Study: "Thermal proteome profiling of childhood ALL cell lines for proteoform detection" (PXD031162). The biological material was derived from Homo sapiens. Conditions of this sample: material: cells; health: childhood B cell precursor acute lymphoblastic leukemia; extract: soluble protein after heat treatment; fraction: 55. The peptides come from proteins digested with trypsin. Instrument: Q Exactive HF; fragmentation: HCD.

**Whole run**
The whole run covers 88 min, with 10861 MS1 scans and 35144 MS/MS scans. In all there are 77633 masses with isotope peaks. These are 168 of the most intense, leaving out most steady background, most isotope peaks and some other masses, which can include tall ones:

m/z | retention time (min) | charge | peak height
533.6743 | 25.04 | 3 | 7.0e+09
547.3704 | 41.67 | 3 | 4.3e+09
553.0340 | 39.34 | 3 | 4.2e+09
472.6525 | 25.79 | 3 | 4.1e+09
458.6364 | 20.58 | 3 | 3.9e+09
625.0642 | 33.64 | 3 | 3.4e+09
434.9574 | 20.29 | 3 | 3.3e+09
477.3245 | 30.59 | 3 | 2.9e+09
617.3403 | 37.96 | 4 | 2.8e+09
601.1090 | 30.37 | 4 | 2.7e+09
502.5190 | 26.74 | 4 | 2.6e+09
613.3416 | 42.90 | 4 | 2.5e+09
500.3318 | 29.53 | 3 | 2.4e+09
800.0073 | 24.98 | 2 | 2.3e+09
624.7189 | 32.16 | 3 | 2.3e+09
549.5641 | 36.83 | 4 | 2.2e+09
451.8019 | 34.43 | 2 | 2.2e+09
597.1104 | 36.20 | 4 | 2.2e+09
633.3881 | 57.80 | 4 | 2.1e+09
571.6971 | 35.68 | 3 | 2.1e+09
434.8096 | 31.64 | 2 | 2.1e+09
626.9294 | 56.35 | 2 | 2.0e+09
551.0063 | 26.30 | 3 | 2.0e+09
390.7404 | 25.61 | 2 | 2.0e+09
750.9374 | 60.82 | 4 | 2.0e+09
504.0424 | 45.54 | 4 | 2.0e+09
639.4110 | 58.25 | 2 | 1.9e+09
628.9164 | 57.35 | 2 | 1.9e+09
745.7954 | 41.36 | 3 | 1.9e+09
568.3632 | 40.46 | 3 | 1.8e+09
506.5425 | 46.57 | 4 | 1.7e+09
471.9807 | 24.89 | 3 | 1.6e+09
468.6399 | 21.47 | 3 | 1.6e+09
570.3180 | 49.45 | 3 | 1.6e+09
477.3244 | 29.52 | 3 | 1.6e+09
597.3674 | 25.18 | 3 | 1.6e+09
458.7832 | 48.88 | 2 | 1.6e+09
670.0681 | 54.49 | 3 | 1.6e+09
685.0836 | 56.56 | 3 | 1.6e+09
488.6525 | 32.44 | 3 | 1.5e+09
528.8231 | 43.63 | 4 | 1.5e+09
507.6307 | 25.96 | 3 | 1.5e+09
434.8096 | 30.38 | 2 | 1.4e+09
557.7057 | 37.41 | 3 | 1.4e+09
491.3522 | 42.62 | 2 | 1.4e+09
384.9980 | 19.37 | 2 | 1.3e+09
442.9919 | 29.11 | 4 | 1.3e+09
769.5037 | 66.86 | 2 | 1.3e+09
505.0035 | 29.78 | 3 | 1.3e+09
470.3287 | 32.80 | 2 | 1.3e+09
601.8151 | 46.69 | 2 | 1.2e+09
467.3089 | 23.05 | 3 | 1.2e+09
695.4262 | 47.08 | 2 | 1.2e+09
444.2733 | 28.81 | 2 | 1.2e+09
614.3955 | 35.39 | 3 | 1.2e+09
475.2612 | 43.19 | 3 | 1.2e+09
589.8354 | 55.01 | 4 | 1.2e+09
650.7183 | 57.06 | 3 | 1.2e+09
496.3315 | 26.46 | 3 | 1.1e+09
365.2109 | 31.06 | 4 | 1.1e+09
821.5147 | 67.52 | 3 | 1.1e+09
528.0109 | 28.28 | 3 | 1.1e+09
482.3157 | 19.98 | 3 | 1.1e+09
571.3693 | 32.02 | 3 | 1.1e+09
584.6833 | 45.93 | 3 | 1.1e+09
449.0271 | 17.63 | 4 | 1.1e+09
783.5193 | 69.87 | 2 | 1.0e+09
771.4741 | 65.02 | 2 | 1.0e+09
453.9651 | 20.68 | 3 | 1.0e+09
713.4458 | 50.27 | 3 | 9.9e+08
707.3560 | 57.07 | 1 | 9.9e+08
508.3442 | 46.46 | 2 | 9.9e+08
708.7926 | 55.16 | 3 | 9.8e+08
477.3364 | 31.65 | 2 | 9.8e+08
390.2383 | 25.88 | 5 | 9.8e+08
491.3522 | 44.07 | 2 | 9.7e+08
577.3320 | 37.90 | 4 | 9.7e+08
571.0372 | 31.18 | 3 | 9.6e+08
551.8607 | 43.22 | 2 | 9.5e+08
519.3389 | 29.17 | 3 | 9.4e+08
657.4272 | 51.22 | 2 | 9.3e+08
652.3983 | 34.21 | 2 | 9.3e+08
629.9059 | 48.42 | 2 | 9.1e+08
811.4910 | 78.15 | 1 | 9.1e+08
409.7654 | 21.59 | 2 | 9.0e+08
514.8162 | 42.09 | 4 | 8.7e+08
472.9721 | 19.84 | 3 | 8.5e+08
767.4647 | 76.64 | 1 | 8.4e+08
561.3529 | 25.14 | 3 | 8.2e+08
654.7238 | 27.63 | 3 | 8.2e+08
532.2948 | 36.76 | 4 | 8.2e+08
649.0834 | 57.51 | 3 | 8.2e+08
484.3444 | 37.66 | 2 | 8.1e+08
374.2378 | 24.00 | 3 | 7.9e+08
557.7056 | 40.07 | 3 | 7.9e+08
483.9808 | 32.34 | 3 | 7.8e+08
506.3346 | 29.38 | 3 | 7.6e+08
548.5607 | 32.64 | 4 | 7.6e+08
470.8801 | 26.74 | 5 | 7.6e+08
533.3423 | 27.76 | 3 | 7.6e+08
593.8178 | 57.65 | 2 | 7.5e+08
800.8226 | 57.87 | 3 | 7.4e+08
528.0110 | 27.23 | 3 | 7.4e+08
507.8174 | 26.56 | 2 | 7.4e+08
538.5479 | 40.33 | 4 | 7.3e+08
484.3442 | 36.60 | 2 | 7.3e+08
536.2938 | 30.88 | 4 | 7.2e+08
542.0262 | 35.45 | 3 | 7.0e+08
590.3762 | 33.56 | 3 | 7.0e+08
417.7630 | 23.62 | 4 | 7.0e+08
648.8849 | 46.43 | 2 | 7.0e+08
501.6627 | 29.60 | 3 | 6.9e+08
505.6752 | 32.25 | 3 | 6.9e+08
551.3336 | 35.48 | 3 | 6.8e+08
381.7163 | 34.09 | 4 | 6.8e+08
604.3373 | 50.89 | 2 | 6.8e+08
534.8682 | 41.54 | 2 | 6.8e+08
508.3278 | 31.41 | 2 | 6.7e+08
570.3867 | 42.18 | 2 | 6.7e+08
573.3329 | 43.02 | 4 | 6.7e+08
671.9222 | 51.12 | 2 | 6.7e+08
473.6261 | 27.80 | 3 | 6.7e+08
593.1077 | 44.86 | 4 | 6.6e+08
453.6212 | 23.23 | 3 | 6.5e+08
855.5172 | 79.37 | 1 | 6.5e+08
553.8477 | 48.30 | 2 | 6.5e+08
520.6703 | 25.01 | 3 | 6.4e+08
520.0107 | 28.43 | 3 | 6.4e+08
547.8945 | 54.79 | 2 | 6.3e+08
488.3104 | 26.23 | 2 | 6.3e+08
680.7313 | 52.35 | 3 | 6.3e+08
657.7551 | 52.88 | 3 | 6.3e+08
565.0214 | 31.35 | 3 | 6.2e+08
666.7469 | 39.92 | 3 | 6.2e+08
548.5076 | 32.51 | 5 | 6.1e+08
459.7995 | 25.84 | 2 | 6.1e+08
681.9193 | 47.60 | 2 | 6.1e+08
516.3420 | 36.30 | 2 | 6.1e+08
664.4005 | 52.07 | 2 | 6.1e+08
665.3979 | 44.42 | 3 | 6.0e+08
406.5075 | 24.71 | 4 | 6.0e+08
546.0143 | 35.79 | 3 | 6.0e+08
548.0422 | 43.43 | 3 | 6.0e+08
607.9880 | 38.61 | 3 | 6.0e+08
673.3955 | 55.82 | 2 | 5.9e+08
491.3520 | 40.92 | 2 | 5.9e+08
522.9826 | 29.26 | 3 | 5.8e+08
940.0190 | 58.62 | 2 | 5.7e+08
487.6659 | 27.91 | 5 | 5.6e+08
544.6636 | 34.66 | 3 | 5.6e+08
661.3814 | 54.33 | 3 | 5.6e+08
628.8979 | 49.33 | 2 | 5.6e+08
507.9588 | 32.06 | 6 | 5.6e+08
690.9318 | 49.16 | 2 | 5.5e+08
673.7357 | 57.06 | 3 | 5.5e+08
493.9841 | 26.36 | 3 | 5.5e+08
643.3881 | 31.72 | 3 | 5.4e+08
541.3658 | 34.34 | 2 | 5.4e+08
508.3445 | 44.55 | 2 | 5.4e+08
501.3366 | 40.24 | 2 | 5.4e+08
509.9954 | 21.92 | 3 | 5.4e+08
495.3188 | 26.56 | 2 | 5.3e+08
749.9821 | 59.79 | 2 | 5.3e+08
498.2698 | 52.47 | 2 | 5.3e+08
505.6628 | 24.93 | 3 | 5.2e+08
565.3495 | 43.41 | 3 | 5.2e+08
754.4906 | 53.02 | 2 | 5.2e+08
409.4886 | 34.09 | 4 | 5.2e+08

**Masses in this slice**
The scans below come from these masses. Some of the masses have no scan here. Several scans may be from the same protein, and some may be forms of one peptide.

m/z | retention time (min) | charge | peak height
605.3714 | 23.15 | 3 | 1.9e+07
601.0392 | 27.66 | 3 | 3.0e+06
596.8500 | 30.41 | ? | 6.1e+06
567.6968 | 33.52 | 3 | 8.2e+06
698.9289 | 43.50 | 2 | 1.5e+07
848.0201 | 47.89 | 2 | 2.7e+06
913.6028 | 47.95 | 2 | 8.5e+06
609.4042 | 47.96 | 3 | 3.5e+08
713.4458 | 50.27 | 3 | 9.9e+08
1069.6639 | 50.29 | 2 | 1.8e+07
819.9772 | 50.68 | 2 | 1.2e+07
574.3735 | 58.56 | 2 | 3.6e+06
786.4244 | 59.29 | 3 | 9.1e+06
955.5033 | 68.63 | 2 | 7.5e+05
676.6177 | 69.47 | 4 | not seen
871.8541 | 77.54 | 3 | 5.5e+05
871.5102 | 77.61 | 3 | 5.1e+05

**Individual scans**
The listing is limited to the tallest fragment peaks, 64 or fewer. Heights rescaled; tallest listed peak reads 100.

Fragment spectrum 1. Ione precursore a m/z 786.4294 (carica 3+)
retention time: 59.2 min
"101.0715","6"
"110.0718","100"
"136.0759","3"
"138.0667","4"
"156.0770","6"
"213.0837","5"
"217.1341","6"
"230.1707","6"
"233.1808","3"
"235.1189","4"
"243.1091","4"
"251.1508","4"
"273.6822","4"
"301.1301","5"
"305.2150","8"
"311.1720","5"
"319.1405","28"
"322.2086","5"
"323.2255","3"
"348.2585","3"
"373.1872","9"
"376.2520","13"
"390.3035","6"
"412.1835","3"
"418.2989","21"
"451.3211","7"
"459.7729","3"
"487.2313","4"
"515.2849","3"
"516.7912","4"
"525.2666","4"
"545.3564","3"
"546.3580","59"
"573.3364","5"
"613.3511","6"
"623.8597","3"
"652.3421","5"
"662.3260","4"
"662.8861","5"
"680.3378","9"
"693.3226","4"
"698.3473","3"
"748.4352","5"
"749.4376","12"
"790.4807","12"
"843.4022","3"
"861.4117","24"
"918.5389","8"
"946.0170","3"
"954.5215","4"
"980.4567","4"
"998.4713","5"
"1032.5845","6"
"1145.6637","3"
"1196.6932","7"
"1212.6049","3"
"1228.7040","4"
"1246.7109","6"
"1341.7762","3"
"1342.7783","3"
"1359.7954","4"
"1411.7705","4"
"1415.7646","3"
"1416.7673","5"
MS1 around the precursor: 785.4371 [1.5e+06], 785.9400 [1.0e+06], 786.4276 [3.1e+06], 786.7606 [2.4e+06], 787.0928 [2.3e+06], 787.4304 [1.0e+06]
Proposed peptide: [+304.2071]-IQPFQNLTLHPASSSLHY - confident
Protein: Branched-chain-amino-acid aminotransferase, mitochondrial (BCAT2, O15382)
Annotation: 319.14 [y2+], 693.32 [y6+], 861.41 [y8+], 998.47 [y9+], 1212.60 [y11+], 418.30 [b1+], 546.36 [b2+], 790.48 [b4+], 918.54 [b5+], 1032.58 [b6+], 1145.66 [b7+], 1246.71 [b8+], 1359.80 [b9+], 301.13 [y2-H2O+], 843.40 [y8-H2O+], 980.46 [y9-H2O+], 1228.70 [b8-H2O+], 1341.78 [b9-H2O+], 1342.78 [b9-NH3+], 954.52 [b15-H2O++], 390.30 [a1+], 235.12 [internal HP], 243.11 [internal QN], 251.15 [internal LH], 373.19 [internal QPF], 487.23 [internal PFQN], 101.07 [imm(Q)], 110.07 [imm(H)], 136.08 [imm(Y)], 305.22 [cleaved tag]

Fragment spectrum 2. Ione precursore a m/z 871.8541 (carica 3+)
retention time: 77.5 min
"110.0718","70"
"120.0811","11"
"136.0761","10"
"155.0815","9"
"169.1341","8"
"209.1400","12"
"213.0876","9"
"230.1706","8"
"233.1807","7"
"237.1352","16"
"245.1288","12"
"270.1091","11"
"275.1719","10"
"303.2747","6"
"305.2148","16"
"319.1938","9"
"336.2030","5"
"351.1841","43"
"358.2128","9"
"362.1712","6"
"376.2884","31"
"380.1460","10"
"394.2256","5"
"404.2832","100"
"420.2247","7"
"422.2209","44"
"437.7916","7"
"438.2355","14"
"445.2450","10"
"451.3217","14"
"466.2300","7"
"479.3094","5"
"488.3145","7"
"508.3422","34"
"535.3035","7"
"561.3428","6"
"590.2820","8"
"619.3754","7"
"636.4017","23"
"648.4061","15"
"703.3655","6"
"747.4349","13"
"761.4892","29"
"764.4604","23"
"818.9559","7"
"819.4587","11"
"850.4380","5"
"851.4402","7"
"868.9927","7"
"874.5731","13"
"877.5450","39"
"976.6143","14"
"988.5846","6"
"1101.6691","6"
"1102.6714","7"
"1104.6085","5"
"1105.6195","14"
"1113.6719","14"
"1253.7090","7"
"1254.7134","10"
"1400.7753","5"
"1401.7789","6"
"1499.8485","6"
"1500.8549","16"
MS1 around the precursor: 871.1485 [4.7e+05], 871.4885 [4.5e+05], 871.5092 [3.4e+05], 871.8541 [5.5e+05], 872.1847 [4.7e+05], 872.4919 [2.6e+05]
Proposed peptide: [+304.2071]-VPFILTYDFVHVIQQGK[+304.2071] via the M+1 peak - probable
Protein: Phosphatidylinositol 4,5-bisphosphate 3-kinase catalytic subunit delta isoform (PIK3CD, O00329)
Annotation: 451.32 [y1+], 508.34 [y2+], 636.40 [y3+], 764.46 [y4+], 877.55 [y5+], 976.61 [y6+], 1113.67 [y7+], 819.46 [y11++], 404.28 [b1+], 648.41 [b3+], 761.49 [b4+], 874.57 [b5+], 1253.71 [b8+], 1400.78 [b9+], 1499.85 [b10+], 818.96 [b11++], 619.38 [y3-NH3+], 747.43 [y4-NH3+], 376.29 [a1+], 209.14 [internal VH-CO], 237.14 [internal VH], 245.13 [internal PF], 336.20 [internal VHV], 358.21 [internal PFI], 362.17 [internal DFV], 380.15 [internal TYD], 110.07 [imm(H)], 120.08 [imm(F)], 136.08 [imm(Y)], 305.21 [cleaved tag], 1254.71 [b8+ M+1], 1401.78 [b9+ M+1], 1500.85 [b10+ M+1]

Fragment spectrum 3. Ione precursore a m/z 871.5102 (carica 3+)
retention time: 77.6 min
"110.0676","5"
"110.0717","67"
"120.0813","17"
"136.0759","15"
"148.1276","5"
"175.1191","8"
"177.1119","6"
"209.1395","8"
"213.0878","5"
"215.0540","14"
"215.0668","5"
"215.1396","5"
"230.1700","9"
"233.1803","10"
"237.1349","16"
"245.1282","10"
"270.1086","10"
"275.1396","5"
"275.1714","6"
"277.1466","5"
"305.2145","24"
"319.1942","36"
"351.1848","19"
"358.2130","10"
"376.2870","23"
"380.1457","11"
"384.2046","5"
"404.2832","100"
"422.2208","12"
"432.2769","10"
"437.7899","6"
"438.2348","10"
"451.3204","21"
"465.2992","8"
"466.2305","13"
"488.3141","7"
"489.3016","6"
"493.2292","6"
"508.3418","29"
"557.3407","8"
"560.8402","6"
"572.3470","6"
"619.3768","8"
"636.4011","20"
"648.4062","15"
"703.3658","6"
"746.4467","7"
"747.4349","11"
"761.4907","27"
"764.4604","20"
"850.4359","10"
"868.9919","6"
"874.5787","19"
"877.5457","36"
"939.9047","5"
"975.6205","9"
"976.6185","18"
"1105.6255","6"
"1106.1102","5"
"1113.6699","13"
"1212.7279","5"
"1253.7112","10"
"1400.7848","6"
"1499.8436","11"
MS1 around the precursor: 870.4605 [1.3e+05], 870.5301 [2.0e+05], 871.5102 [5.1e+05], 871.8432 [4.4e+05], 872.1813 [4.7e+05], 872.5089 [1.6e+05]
Proposed peptide: [+304.2071]-VPFILTYDFVHVIQQGK[+304.2071] - confident
Protein: Phosphatidylinositol 4,5-bisphosphate 3-kinase catalytic subunit delta isoform (PIK3CD, O00329)
Annotation: 451.32 [y1+], 508.34 [y2+], 636.40 [y3+], 764.46 [y4+], 877.55 [y5+], 976.62 [y6+], 1113.67 [y7+], 557.34 [y7++], 1212.73 [y8+], 404.28 [b1+], 648.41 [b3+], 761.49 [b4+], 874.58 [b5+], 975.62 [b6+], 1253.71 [b8+], 1400.78 [b9+], 1499.84 [b10+], 619.38 [y3-NH3+], 746.45 [y4-H2O+], 747.43 [y4-NH3+], 376.29 [a1+], 209.14 [internal VH-CO], 215.14 [internal LT], 237.13 [internal VH], 245.13 [internal PF], 358.21 [internal PFI], 380.15 [internal TYD], 384.20 [internal FVH], 493.23 [internal LTYD], 572.35 [internal PFILT], 110.07 [imm(H)], 120.08 [imm(F)], 136.08 [imm(Y)], 305.21 [cleaved tag]

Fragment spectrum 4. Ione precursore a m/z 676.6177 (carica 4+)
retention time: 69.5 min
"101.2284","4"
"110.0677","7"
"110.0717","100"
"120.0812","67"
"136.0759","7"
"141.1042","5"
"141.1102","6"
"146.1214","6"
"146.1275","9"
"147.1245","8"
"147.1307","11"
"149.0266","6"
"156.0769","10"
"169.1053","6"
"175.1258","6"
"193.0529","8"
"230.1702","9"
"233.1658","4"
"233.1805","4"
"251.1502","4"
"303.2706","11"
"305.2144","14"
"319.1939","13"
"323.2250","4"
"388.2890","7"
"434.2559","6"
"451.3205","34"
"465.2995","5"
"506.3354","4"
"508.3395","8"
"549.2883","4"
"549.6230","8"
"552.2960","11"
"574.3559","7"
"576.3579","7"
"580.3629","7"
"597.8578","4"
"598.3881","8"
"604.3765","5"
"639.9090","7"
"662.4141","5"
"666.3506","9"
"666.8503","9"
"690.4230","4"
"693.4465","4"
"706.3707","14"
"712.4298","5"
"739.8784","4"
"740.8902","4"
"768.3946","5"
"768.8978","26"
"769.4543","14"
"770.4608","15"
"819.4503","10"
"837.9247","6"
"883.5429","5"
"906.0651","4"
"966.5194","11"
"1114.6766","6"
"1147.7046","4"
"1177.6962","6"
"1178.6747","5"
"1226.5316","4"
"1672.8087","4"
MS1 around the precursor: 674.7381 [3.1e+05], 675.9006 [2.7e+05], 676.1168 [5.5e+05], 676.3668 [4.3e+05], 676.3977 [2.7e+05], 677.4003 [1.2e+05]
Proposed peptide: [+304.2071]-ESGQLFHIDFGHFLGNFK[+304.2071] via the M+2 peak - confident
Protein: Phosphatidylinositol 4,5-bisphosphate 3-kinase catalytic subunit delta isoform (PIK3CD, O00329)
Annotation: 451.32 [y1+], 598.39 [y2+], 712.43 [y3+], 769.45 [y4+], 434.26 [b1+], 706.37 [b4+], 819.45 [b5+], 966.52 [b6+], 552.30 [b7++], 666.35 [b9++], 739.88 [b10++], 768.39 [b11++], 251.15 [internal HI], 110.07 [imm(H)], 120.08 [imm(F)], 305.21 [cleaved tag], 666.85 [b9++ M+1], 768.90 [b11++ M+1], 770.46 [y4+ M+1]

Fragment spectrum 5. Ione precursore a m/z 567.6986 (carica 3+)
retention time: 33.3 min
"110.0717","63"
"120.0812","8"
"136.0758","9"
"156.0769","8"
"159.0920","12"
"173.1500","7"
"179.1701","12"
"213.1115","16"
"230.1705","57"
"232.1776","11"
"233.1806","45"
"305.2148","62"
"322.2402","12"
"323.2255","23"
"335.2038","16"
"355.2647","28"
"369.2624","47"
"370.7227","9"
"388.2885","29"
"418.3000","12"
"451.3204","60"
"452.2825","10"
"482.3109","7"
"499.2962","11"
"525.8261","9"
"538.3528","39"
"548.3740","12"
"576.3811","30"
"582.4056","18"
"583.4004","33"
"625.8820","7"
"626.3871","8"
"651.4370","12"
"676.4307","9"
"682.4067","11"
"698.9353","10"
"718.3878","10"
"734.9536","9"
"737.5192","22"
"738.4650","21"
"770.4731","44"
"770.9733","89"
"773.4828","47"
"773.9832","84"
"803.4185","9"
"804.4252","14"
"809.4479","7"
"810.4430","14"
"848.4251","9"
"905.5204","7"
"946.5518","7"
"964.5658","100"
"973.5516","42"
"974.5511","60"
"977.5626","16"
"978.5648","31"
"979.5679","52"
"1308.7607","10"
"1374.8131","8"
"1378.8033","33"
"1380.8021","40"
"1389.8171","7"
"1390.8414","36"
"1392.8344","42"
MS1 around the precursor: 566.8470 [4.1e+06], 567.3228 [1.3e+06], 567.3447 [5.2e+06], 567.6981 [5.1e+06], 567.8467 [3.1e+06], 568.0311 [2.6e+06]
Proposed peptide: [+304.2071]-K[+304.2071]PESLSK[+304.2071] - confident
Protein: Uncharacterized protein C19orf47 (C19orf47, Q8N9M1)
Annotation: 451.32 [y1+], 538.35 [y2+], 651.44 [y3+], 738.47 [y4+], 964.57 [y6+], 737.52 [b1+], 369.26 [b1++], 482.31 [b3++], 525.83 [b4++], 625.88 [b6++], 946.55 [y6-H2O+], 305.21 [cleaved tag], 626.39 [b6++ M+1]

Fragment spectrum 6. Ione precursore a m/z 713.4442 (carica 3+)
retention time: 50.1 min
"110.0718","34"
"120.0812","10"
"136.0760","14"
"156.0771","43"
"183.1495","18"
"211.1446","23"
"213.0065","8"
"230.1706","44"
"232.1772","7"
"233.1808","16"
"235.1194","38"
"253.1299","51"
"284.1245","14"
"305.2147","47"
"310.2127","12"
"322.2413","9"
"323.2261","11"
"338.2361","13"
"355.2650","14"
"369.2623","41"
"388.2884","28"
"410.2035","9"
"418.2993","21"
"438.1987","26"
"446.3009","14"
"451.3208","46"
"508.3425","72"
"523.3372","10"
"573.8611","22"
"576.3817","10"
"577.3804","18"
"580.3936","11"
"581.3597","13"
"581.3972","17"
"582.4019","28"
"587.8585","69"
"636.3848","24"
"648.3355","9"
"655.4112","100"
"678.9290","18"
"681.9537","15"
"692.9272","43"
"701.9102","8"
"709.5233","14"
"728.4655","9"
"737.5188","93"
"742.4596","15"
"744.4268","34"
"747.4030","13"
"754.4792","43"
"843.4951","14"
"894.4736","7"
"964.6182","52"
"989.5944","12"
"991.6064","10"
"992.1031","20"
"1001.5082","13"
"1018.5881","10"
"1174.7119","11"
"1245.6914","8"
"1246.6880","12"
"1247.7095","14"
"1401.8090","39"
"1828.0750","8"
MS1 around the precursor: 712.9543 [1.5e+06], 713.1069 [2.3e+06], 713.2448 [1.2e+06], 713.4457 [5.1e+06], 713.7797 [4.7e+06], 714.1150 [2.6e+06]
Proposed peptide: [+304.2071]-K[+304.2071]PGPGEPLVFGK[+304.2071] - confident
Protein: Branched-chain-amino-acid aminotransferase, mitochondrial (BCAT2, O15382)
Annotation: 451.32 [y1+], 508.34 [y2+], 655.41 [y3+], 754.48 [y4+], 964.62 [y6+], 1401.81 [y11+], 737.52 [b1+], 369.26 [b1++], 446.30 [b3++], 523.34 [b5++], 1174.71 [b6+], 587.86 [b6++], 636.38 [b7++], 692.93 [b8++], 742.46 [b9++], 709.52 [a1+], 183.15 [internal PL-CO], 211.14 [internal PL], 284.12 [internal PGE], 310.21 [internal PLV], 438.20 [internal PGPGE], 120.08 [imm(F)], 305.21 [cleaved tag]

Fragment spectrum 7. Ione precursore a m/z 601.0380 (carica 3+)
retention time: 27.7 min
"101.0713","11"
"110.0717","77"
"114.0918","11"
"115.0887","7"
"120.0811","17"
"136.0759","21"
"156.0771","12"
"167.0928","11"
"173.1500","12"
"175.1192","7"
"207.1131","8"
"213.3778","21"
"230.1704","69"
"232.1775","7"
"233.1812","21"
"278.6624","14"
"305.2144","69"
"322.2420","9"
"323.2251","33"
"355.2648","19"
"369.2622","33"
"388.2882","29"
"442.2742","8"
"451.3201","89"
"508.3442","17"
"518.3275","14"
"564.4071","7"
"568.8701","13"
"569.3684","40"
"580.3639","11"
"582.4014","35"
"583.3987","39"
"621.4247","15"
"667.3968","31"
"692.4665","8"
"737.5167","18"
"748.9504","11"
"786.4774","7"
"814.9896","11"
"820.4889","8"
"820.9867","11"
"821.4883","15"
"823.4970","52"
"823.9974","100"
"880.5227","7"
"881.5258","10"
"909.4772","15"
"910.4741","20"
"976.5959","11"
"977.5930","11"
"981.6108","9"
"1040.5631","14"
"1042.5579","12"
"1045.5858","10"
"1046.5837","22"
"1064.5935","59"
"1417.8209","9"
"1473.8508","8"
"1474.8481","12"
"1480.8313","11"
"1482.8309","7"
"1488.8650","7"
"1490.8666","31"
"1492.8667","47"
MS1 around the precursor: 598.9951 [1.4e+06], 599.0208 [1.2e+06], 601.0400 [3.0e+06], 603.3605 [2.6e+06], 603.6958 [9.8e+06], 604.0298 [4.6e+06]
Proposed peptide: [+304.2071]-K[+304.2071]PSNVSEK[+304.2071] - confident
Protein: SAM domain-containing protein SAMSN-1 (SAMSN1, Q9NSI8)
Annotation: 451.32 [y1+], 580.36 [y2+], 667.40 [y3+], 1064.59 [y7+], 737.52 [b1+], 369.26 [b1++], 518.33 [b4++], 1046.58 [y7-H2O+], 305.21 [cleaved tag]

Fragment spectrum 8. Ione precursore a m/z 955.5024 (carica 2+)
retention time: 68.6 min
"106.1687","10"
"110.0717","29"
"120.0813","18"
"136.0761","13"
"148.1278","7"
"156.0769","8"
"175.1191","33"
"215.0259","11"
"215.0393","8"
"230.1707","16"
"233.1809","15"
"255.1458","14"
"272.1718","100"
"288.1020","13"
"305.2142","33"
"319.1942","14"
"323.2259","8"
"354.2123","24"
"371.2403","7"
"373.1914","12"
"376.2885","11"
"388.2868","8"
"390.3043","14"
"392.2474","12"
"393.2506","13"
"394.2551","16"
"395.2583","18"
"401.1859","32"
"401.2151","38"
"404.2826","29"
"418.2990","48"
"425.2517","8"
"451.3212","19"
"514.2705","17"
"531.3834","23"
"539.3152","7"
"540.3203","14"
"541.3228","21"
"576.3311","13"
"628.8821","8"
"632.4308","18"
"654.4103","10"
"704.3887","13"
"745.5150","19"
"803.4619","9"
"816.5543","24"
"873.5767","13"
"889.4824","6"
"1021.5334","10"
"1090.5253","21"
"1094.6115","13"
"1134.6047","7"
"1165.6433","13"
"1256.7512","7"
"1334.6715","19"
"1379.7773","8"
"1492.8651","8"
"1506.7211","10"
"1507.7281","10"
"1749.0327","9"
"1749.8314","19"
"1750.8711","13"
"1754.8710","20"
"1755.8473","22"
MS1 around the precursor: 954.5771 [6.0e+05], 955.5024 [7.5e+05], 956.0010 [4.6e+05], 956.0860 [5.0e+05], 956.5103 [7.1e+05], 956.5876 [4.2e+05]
Proposed peptide: [+304.2071]-VGDQVW[+31.9898]LFIDEPR - probable
Protein: Alanine--tRNA ligase, cytoplasmic (AARS1, P49588)
Annotation: 175.12 [y1+], 272.17 [y2+], 401.22 [y3+], 889.48 [y7+], 1334.67 [y10+], 1506.72 [y12+], 404.28 [b1+], 576.33 [b3+], 704.39 [b4+], 803.46 [b5+], 1021.53 [b6+], 1134.60 [b7+], 255.15 [y2-NH3+], 1090.53 [y8-NH3+], 376.29 [a1+], 120.08 [imm(F)], 305.21 [cleaved tag], 1507.73 [y12+ M+1]

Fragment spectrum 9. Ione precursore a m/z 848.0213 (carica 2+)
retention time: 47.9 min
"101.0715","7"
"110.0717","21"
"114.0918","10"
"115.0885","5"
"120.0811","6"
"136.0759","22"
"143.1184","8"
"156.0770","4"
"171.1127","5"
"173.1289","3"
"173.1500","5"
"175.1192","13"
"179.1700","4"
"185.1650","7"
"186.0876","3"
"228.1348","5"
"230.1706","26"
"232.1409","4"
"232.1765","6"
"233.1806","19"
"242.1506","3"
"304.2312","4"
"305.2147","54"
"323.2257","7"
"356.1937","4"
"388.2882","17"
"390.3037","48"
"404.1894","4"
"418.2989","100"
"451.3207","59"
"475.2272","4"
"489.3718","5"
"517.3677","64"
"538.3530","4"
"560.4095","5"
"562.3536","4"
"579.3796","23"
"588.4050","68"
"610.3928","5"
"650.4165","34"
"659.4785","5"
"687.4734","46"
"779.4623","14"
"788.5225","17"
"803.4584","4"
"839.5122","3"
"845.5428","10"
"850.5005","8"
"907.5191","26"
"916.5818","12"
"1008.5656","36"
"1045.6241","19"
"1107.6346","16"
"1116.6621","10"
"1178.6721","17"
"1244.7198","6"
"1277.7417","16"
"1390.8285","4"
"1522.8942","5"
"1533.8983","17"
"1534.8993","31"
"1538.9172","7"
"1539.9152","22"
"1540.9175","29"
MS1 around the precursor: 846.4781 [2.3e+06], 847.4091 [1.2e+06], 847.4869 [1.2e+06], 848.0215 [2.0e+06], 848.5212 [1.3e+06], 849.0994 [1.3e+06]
Proposed peptide: [+304.2071]-IVAVTGAEAQK[+304.2071] - confident
Protein: Alanine--tRNA ligase, cytoplasmic (AARS1, P49588)
Annotation: 451.32 [y1+], 579.38 [y2+], 650.42 [y3+], 779.46 [y4+], 850.50 [y5+], 907.52 [y6+], 1008.57 [y7+], 1107.63 [y8+], 1178.67 [y9+], 1277.74 [y10+], 418.30 [b1+], 517.37 [b2+], 588.41 [b3+], 687.47 [b4+], 788.52 [b5+], 845.54 [b6+], 916.58 [b7+], 1045.62 [b8+], 1116.66 [b9+], 1244.72 [b10+], 562.35 [y2-NH3+], 390.30 [a1+], 489.37 [a2+], 560.41 [a3+], 659.48 [a4+], 839.51 [parent-NH3++], 143.12 [internal VA-CO], 171.11 [internal VA], 101.07 [imm(Q)], 305.21 [cleaved tag]

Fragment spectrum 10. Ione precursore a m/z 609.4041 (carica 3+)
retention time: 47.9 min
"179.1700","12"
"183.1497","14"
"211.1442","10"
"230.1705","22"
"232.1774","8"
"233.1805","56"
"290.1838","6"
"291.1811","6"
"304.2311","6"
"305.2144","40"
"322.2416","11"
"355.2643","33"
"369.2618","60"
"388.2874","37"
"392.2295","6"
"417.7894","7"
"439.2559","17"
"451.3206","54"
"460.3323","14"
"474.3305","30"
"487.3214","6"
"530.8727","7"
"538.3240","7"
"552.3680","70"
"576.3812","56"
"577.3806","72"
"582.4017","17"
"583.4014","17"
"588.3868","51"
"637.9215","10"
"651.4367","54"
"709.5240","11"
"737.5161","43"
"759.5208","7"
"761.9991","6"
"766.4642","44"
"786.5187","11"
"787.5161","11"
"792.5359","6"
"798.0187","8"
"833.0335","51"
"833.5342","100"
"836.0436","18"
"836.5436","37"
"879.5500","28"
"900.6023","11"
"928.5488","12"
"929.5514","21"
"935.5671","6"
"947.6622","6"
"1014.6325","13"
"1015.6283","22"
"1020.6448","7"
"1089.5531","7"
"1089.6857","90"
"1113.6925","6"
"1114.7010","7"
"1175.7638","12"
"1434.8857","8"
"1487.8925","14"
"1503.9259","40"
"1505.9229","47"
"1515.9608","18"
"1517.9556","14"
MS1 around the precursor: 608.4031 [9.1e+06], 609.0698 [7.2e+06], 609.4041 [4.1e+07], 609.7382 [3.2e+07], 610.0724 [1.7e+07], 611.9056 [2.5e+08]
Proposed peptide: [+304.2071]-K[+304.2071]PILDVTK[+304.2071] - probable
Annotation: 451.32 [y1+], 552.37 [y2+], 651.44 [y3+], 766.46 [y4+], 879.55 [y5+], 1089.69 [y7+], 737.52 [b1+], 369.26 [b1++], 417.79 [b2++], 947.66 [b3+], 474.33 [b3++], 530.87 [b4++], 1175.76 [b5+], 588.39 [b5++], 637.92 [b6++], 709.52 [a1+], 439.26 [internal PILD], 538.32 [internal PILDV], 305.21 [cleaved tag]

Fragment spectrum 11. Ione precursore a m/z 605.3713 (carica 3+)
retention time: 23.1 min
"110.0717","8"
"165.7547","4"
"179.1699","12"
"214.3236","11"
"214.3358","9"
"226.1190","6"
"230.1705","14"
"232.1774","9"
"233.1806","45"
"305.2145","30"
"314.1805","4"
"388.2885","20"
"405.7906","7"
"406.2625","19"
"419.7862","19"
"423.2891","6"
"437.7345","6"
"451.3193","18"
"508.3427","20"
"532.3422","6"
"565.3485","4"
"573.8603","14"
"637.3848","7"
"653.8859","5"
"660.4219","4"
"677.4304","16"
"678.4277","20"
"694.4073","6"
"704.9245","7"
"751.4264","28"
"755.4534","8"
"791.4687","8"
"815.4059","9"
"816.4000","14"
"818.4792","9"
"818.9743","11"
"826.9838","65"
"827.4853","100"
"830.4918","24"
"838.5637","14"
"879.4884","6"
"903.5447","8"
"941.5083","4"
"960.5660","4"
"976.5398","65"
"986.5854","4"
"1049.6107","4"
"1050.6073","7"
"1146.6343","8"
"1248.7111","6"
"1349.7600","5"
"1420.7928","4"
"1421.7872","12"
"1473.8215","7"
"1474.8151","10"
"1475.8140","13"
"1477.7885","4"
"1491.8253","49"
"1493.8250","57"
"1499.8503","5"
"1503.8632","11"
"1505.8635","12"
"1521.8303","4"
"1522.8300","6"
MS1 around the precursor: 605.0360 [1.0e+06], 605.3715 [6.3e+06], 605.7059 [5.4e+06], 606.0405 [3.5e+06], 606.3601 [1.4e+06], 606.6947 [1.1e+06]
Proposed peptide: [+304.2071]-TK[+304.2071]PQGGEGK[+304.2071] - confident
Protein: Coiled-coil domain-containing protein 28A (CCDC28A, Q8IWP9)
Annotation: 451.32 [y1+], 508.34 [y2+], 637.38 [y3+], 694.41 [y4+], 751.43 [y5+], 879.49 [y6+], 976.54 [y7+], 704.92 [y8++], 406.26 [b1+], 838.56 [b2+], 419.79 [b2++], 532.34 [b4++], 653.89 [b7++], 305.21 [cleaved tag]

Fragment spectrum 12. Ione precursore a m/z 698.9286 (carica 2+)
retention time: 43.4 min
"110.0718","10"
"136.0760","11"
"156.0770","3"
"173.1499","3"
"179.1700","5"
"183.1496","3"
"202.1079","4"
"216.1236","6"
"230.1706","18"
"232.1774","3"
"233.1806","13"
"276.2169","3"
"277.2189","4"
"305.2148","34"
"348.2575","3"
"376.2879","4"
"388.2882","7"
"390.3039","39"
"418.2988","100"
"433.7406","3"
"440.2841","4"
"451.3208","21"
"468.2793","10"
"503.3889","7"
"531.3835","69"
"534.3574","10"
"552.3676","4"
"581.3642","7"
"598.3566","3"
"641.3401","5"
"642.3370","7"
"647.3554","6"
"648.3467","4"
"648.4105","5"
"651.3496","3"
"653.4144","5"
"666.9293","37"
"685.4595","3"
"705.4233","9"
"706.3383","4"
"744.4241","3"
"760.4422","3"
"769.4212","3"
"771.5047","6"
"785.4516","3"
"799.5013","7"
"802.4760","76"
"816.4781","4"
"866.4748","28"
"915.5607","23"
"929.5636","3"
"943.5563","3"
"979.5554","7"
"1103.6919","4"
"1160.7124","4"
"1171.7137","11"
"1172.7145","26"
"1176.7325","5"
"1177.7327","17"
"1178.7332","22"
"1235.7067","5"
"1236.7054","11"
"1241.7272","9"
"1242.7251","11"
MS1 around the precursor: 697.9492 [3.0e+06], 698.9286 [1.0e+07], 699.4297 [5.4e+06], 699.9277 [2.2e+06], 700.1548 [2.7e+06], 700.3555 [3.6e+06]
Proposed peptide: [+304.2071]-ILPGNM[+15.9949]K[+304.2071] - confident
Protein: Alanine--tRNA ligase, cytoplasmic (AARS1, P49588)
Annotation: 451.32 [y1+], 598.36 [y2+], 769.42 [y4+], 866.47 [y5+], 433.74 [y5++], 979.56 [y6+], 418.30 [b1+], 531.38 [b2+], 685.46 [b4+], 799.50 [b5+], 534.36 [y2-CH4SO+], 705.42 [y4-CH4SO+], 802.48 [y5-CH4SO+], 915.56 [y6-CH4SO+], 390.30 [a1+], 503.39 [a2+], 771.50 [a5+], 666.93 [parent-CH4SO++], 305.21 [cleaved tag]

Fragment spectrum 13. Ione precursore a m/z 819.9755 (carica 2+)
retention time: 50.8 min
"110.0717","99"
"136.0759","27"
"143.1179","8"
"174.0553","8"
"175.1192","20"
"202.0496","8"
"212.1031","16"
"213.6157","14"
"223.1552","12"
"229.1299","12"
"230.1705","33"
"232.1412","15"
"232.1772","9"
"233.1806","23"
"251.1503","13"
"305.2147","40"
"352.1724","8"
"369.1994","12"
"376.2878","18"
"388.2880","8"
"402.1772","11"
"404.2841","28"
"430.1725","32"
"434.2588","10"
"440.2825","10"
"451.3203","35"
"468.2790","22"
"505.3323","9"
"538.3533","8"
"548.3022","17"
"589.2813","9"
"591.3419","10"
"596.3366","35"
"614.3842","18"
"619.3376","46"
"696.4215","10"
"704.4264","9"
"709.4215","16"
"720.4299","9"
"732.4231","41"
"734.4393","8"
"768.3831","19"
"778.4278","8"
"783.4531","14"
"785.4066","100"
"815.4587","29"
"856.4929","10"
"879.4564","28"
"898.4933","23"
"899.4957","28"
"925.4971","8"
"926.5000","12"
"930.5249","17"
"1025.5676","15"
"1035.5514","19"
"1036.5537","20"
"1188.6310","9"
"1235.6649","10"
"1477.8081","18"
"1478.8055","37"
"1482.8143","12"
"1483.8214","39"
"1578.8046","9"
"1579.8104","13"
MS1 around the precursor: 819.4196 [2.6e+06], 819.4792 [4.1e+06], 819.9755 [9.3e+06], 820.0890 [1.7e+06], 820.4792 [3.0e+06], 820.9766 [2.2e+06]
Proposed peptide: [+304.2071]-YQIFSGTSK[+304.2071] - confident
Protein: N-myc-interactor (NMI, Q13287)
Annotation: 451.32 [y1+], 538.35 [y2+], 696.42 [y4+], 783.45 [y5+], 930.52 [y6+], 468.28 [b1+], 596.34 [b2+], 709.42 [b3+], 856.49 [b4+], 1188.63 [b8+], 926.50 [b5-NH3+], 440.28 [a1+], 136.08 [imm(Y)], 305.21 [cleaved tag]

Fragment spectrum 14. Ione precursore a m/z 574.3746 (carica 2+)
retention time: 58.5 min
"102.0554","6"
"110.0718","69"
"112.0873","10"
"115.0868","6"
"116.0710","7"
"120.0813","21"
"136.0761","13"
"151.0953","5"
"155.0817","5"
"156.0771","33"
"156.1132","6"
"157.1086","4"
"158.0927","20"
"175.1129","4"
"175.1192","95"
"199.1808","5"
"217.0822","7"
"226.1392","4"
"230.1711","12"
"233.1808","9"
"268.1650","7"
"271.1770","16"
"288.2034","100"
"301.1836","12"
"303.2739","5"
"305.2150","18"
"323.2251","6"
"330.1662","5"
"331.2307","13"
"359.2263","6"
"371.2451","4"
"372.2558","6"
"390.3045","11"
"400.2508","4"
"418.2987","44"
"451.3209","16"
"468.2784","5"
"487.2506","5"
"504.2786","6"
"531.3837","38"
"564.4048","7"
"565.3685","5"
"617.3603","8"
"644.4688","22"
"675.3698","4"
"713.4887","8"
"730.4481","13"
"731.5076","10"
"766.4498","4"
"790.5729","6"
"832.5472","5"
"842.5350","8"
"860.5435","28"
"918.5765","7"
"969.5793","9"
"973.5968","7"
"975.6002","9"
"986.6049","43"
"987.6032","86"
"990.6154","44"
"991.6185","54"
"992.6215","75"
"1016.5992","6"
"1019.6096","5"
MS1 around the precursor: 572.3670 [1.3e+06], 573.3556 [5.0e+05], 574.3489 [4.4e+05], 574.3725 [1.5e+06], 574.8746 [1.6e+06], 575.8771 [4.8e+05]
Proposed peptide: [+304.2071]-LIISELR - confident
Protein: Proteasome activator complex subunit 3 (PSME3, P61289) (or a close relative)
Annotation: 175.12 [y1+], 288.20 [y2+], 504.28 [y4+], 617.36 [y5+], 730.45 [y6+], 418.30 [b1+], 531.38 [b2+], 644.47 [b3+], 860.54 [b5+], 157.11 [y1-H2O+], 158.09 [y1-NH3+], 271.18 [y2-NH3+], 487.25 [y4-NH3+], 713.49 [b4-H2O+], 842.54 [b5-H2O+], 390.30 [a1+], 832.55 [a5+], 565.37 [parent-H2O++], 330.17 [internal ISE], 102.06 [imm(E)], 112.09 [imm(R-NH3)], 305.22 [cleaved tag]

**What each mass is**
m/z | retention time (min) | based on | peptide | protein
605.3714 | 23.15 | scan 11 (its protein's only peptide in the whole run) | [+304.2071]-TK[+304.2071]PQGGEGK[+304.2071] | CCDC28A (rests on one peptide)
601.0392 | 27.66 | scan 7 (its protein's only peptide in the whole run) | [+304.2071]-K[+304.2071]PSNVSEK[+304.2071] | SAMSN1 (rests on one peptide)
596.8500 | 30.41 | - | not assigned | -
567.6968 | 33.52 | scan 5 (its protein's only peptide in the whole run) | [+304.2071]-K[+304.2071]PESLSK[+304.2071] | C19orf47 (rests on one peptide)
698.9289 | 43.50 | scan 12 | [+304.2071]-ILPGNM[+15.9949]K[+304.2071] | AARS1
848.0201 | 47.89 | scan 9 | [+304.2071]-IVAVTGAEAQK[+304.2071] | AARS1
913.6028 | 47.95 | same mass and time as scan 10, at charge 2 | [+304.2071]-K[+304.2071]PILDVTK[+304.2071] | -
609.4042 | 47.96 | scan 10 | [+304.2071]-K[+304.2071]PILDVTK[+304.2071] | -
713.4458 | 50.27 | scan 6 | [+304.2071]-K[+304.2071]PGPGEPLVFGK[+304.2071] | BCAT2
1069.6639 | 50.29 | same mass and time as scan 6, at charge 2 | [+304.2071]-K[+304.2071]PGPGEPLVFGK[+304.2071] | BCAT2
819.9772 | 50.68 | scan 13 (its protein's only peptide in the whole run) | [+304.2071]-YQIFSGTSK[+304.2071] | NMI (rests on one peptide)
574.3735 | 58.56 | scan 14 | [+304.2071]-LIISELR | PSME3 (or a close relative)
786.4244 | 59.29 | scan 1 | [+304.2071]-IQPFQNLTLHPASSSLHY | BCAT2
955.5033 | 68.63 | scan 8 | [+304.2071]-VGDQVW[+31.9898]LFIDEPR | AARS1
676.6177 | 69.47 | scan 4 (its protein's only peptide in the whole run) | [+304.2071]-ESGQLFHIDFGHFLGNFK[+304.2071] via the M+2 peak | PIK3CD (rests on one peptide)
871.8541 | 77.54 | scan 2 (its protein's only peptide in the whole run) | [+304.2071]-VPFILTYDFVHVIQQGK[+304.2071] via the M+1 peak | PIK3CD (rests on one peptide)
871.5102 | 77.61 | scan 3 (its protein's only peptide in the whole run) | [+304.2071]-VPFILTYDFVHVIQQGK[+304.2071] | PIK3CD (rests on one peptide)

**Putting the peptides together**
- Scans 1 and 6: 2 peptides of Branched-chain-amino-acid aminotransferase, mitochondrial (BCAT2, O15382). These scans cover residues 48-59 and 80-97 of its 392 residues.
- Scans 2, 3 and 4: 2 peptides of Phosphatidylinositol 4,5-bisphosphate 3-kinase catalytic subunit delta isoform (PIK3CD, O00329). These scans cover residues 903-920 and 930-946 of its 1044 residues.
- Scans 8, 9 and 12: 3 peptides of Alanine--tRNA ligase, cytoplasmic (AARS1, P49588). These scans cover residues 166-172, 585-597 and 752-762 of its 968 residues.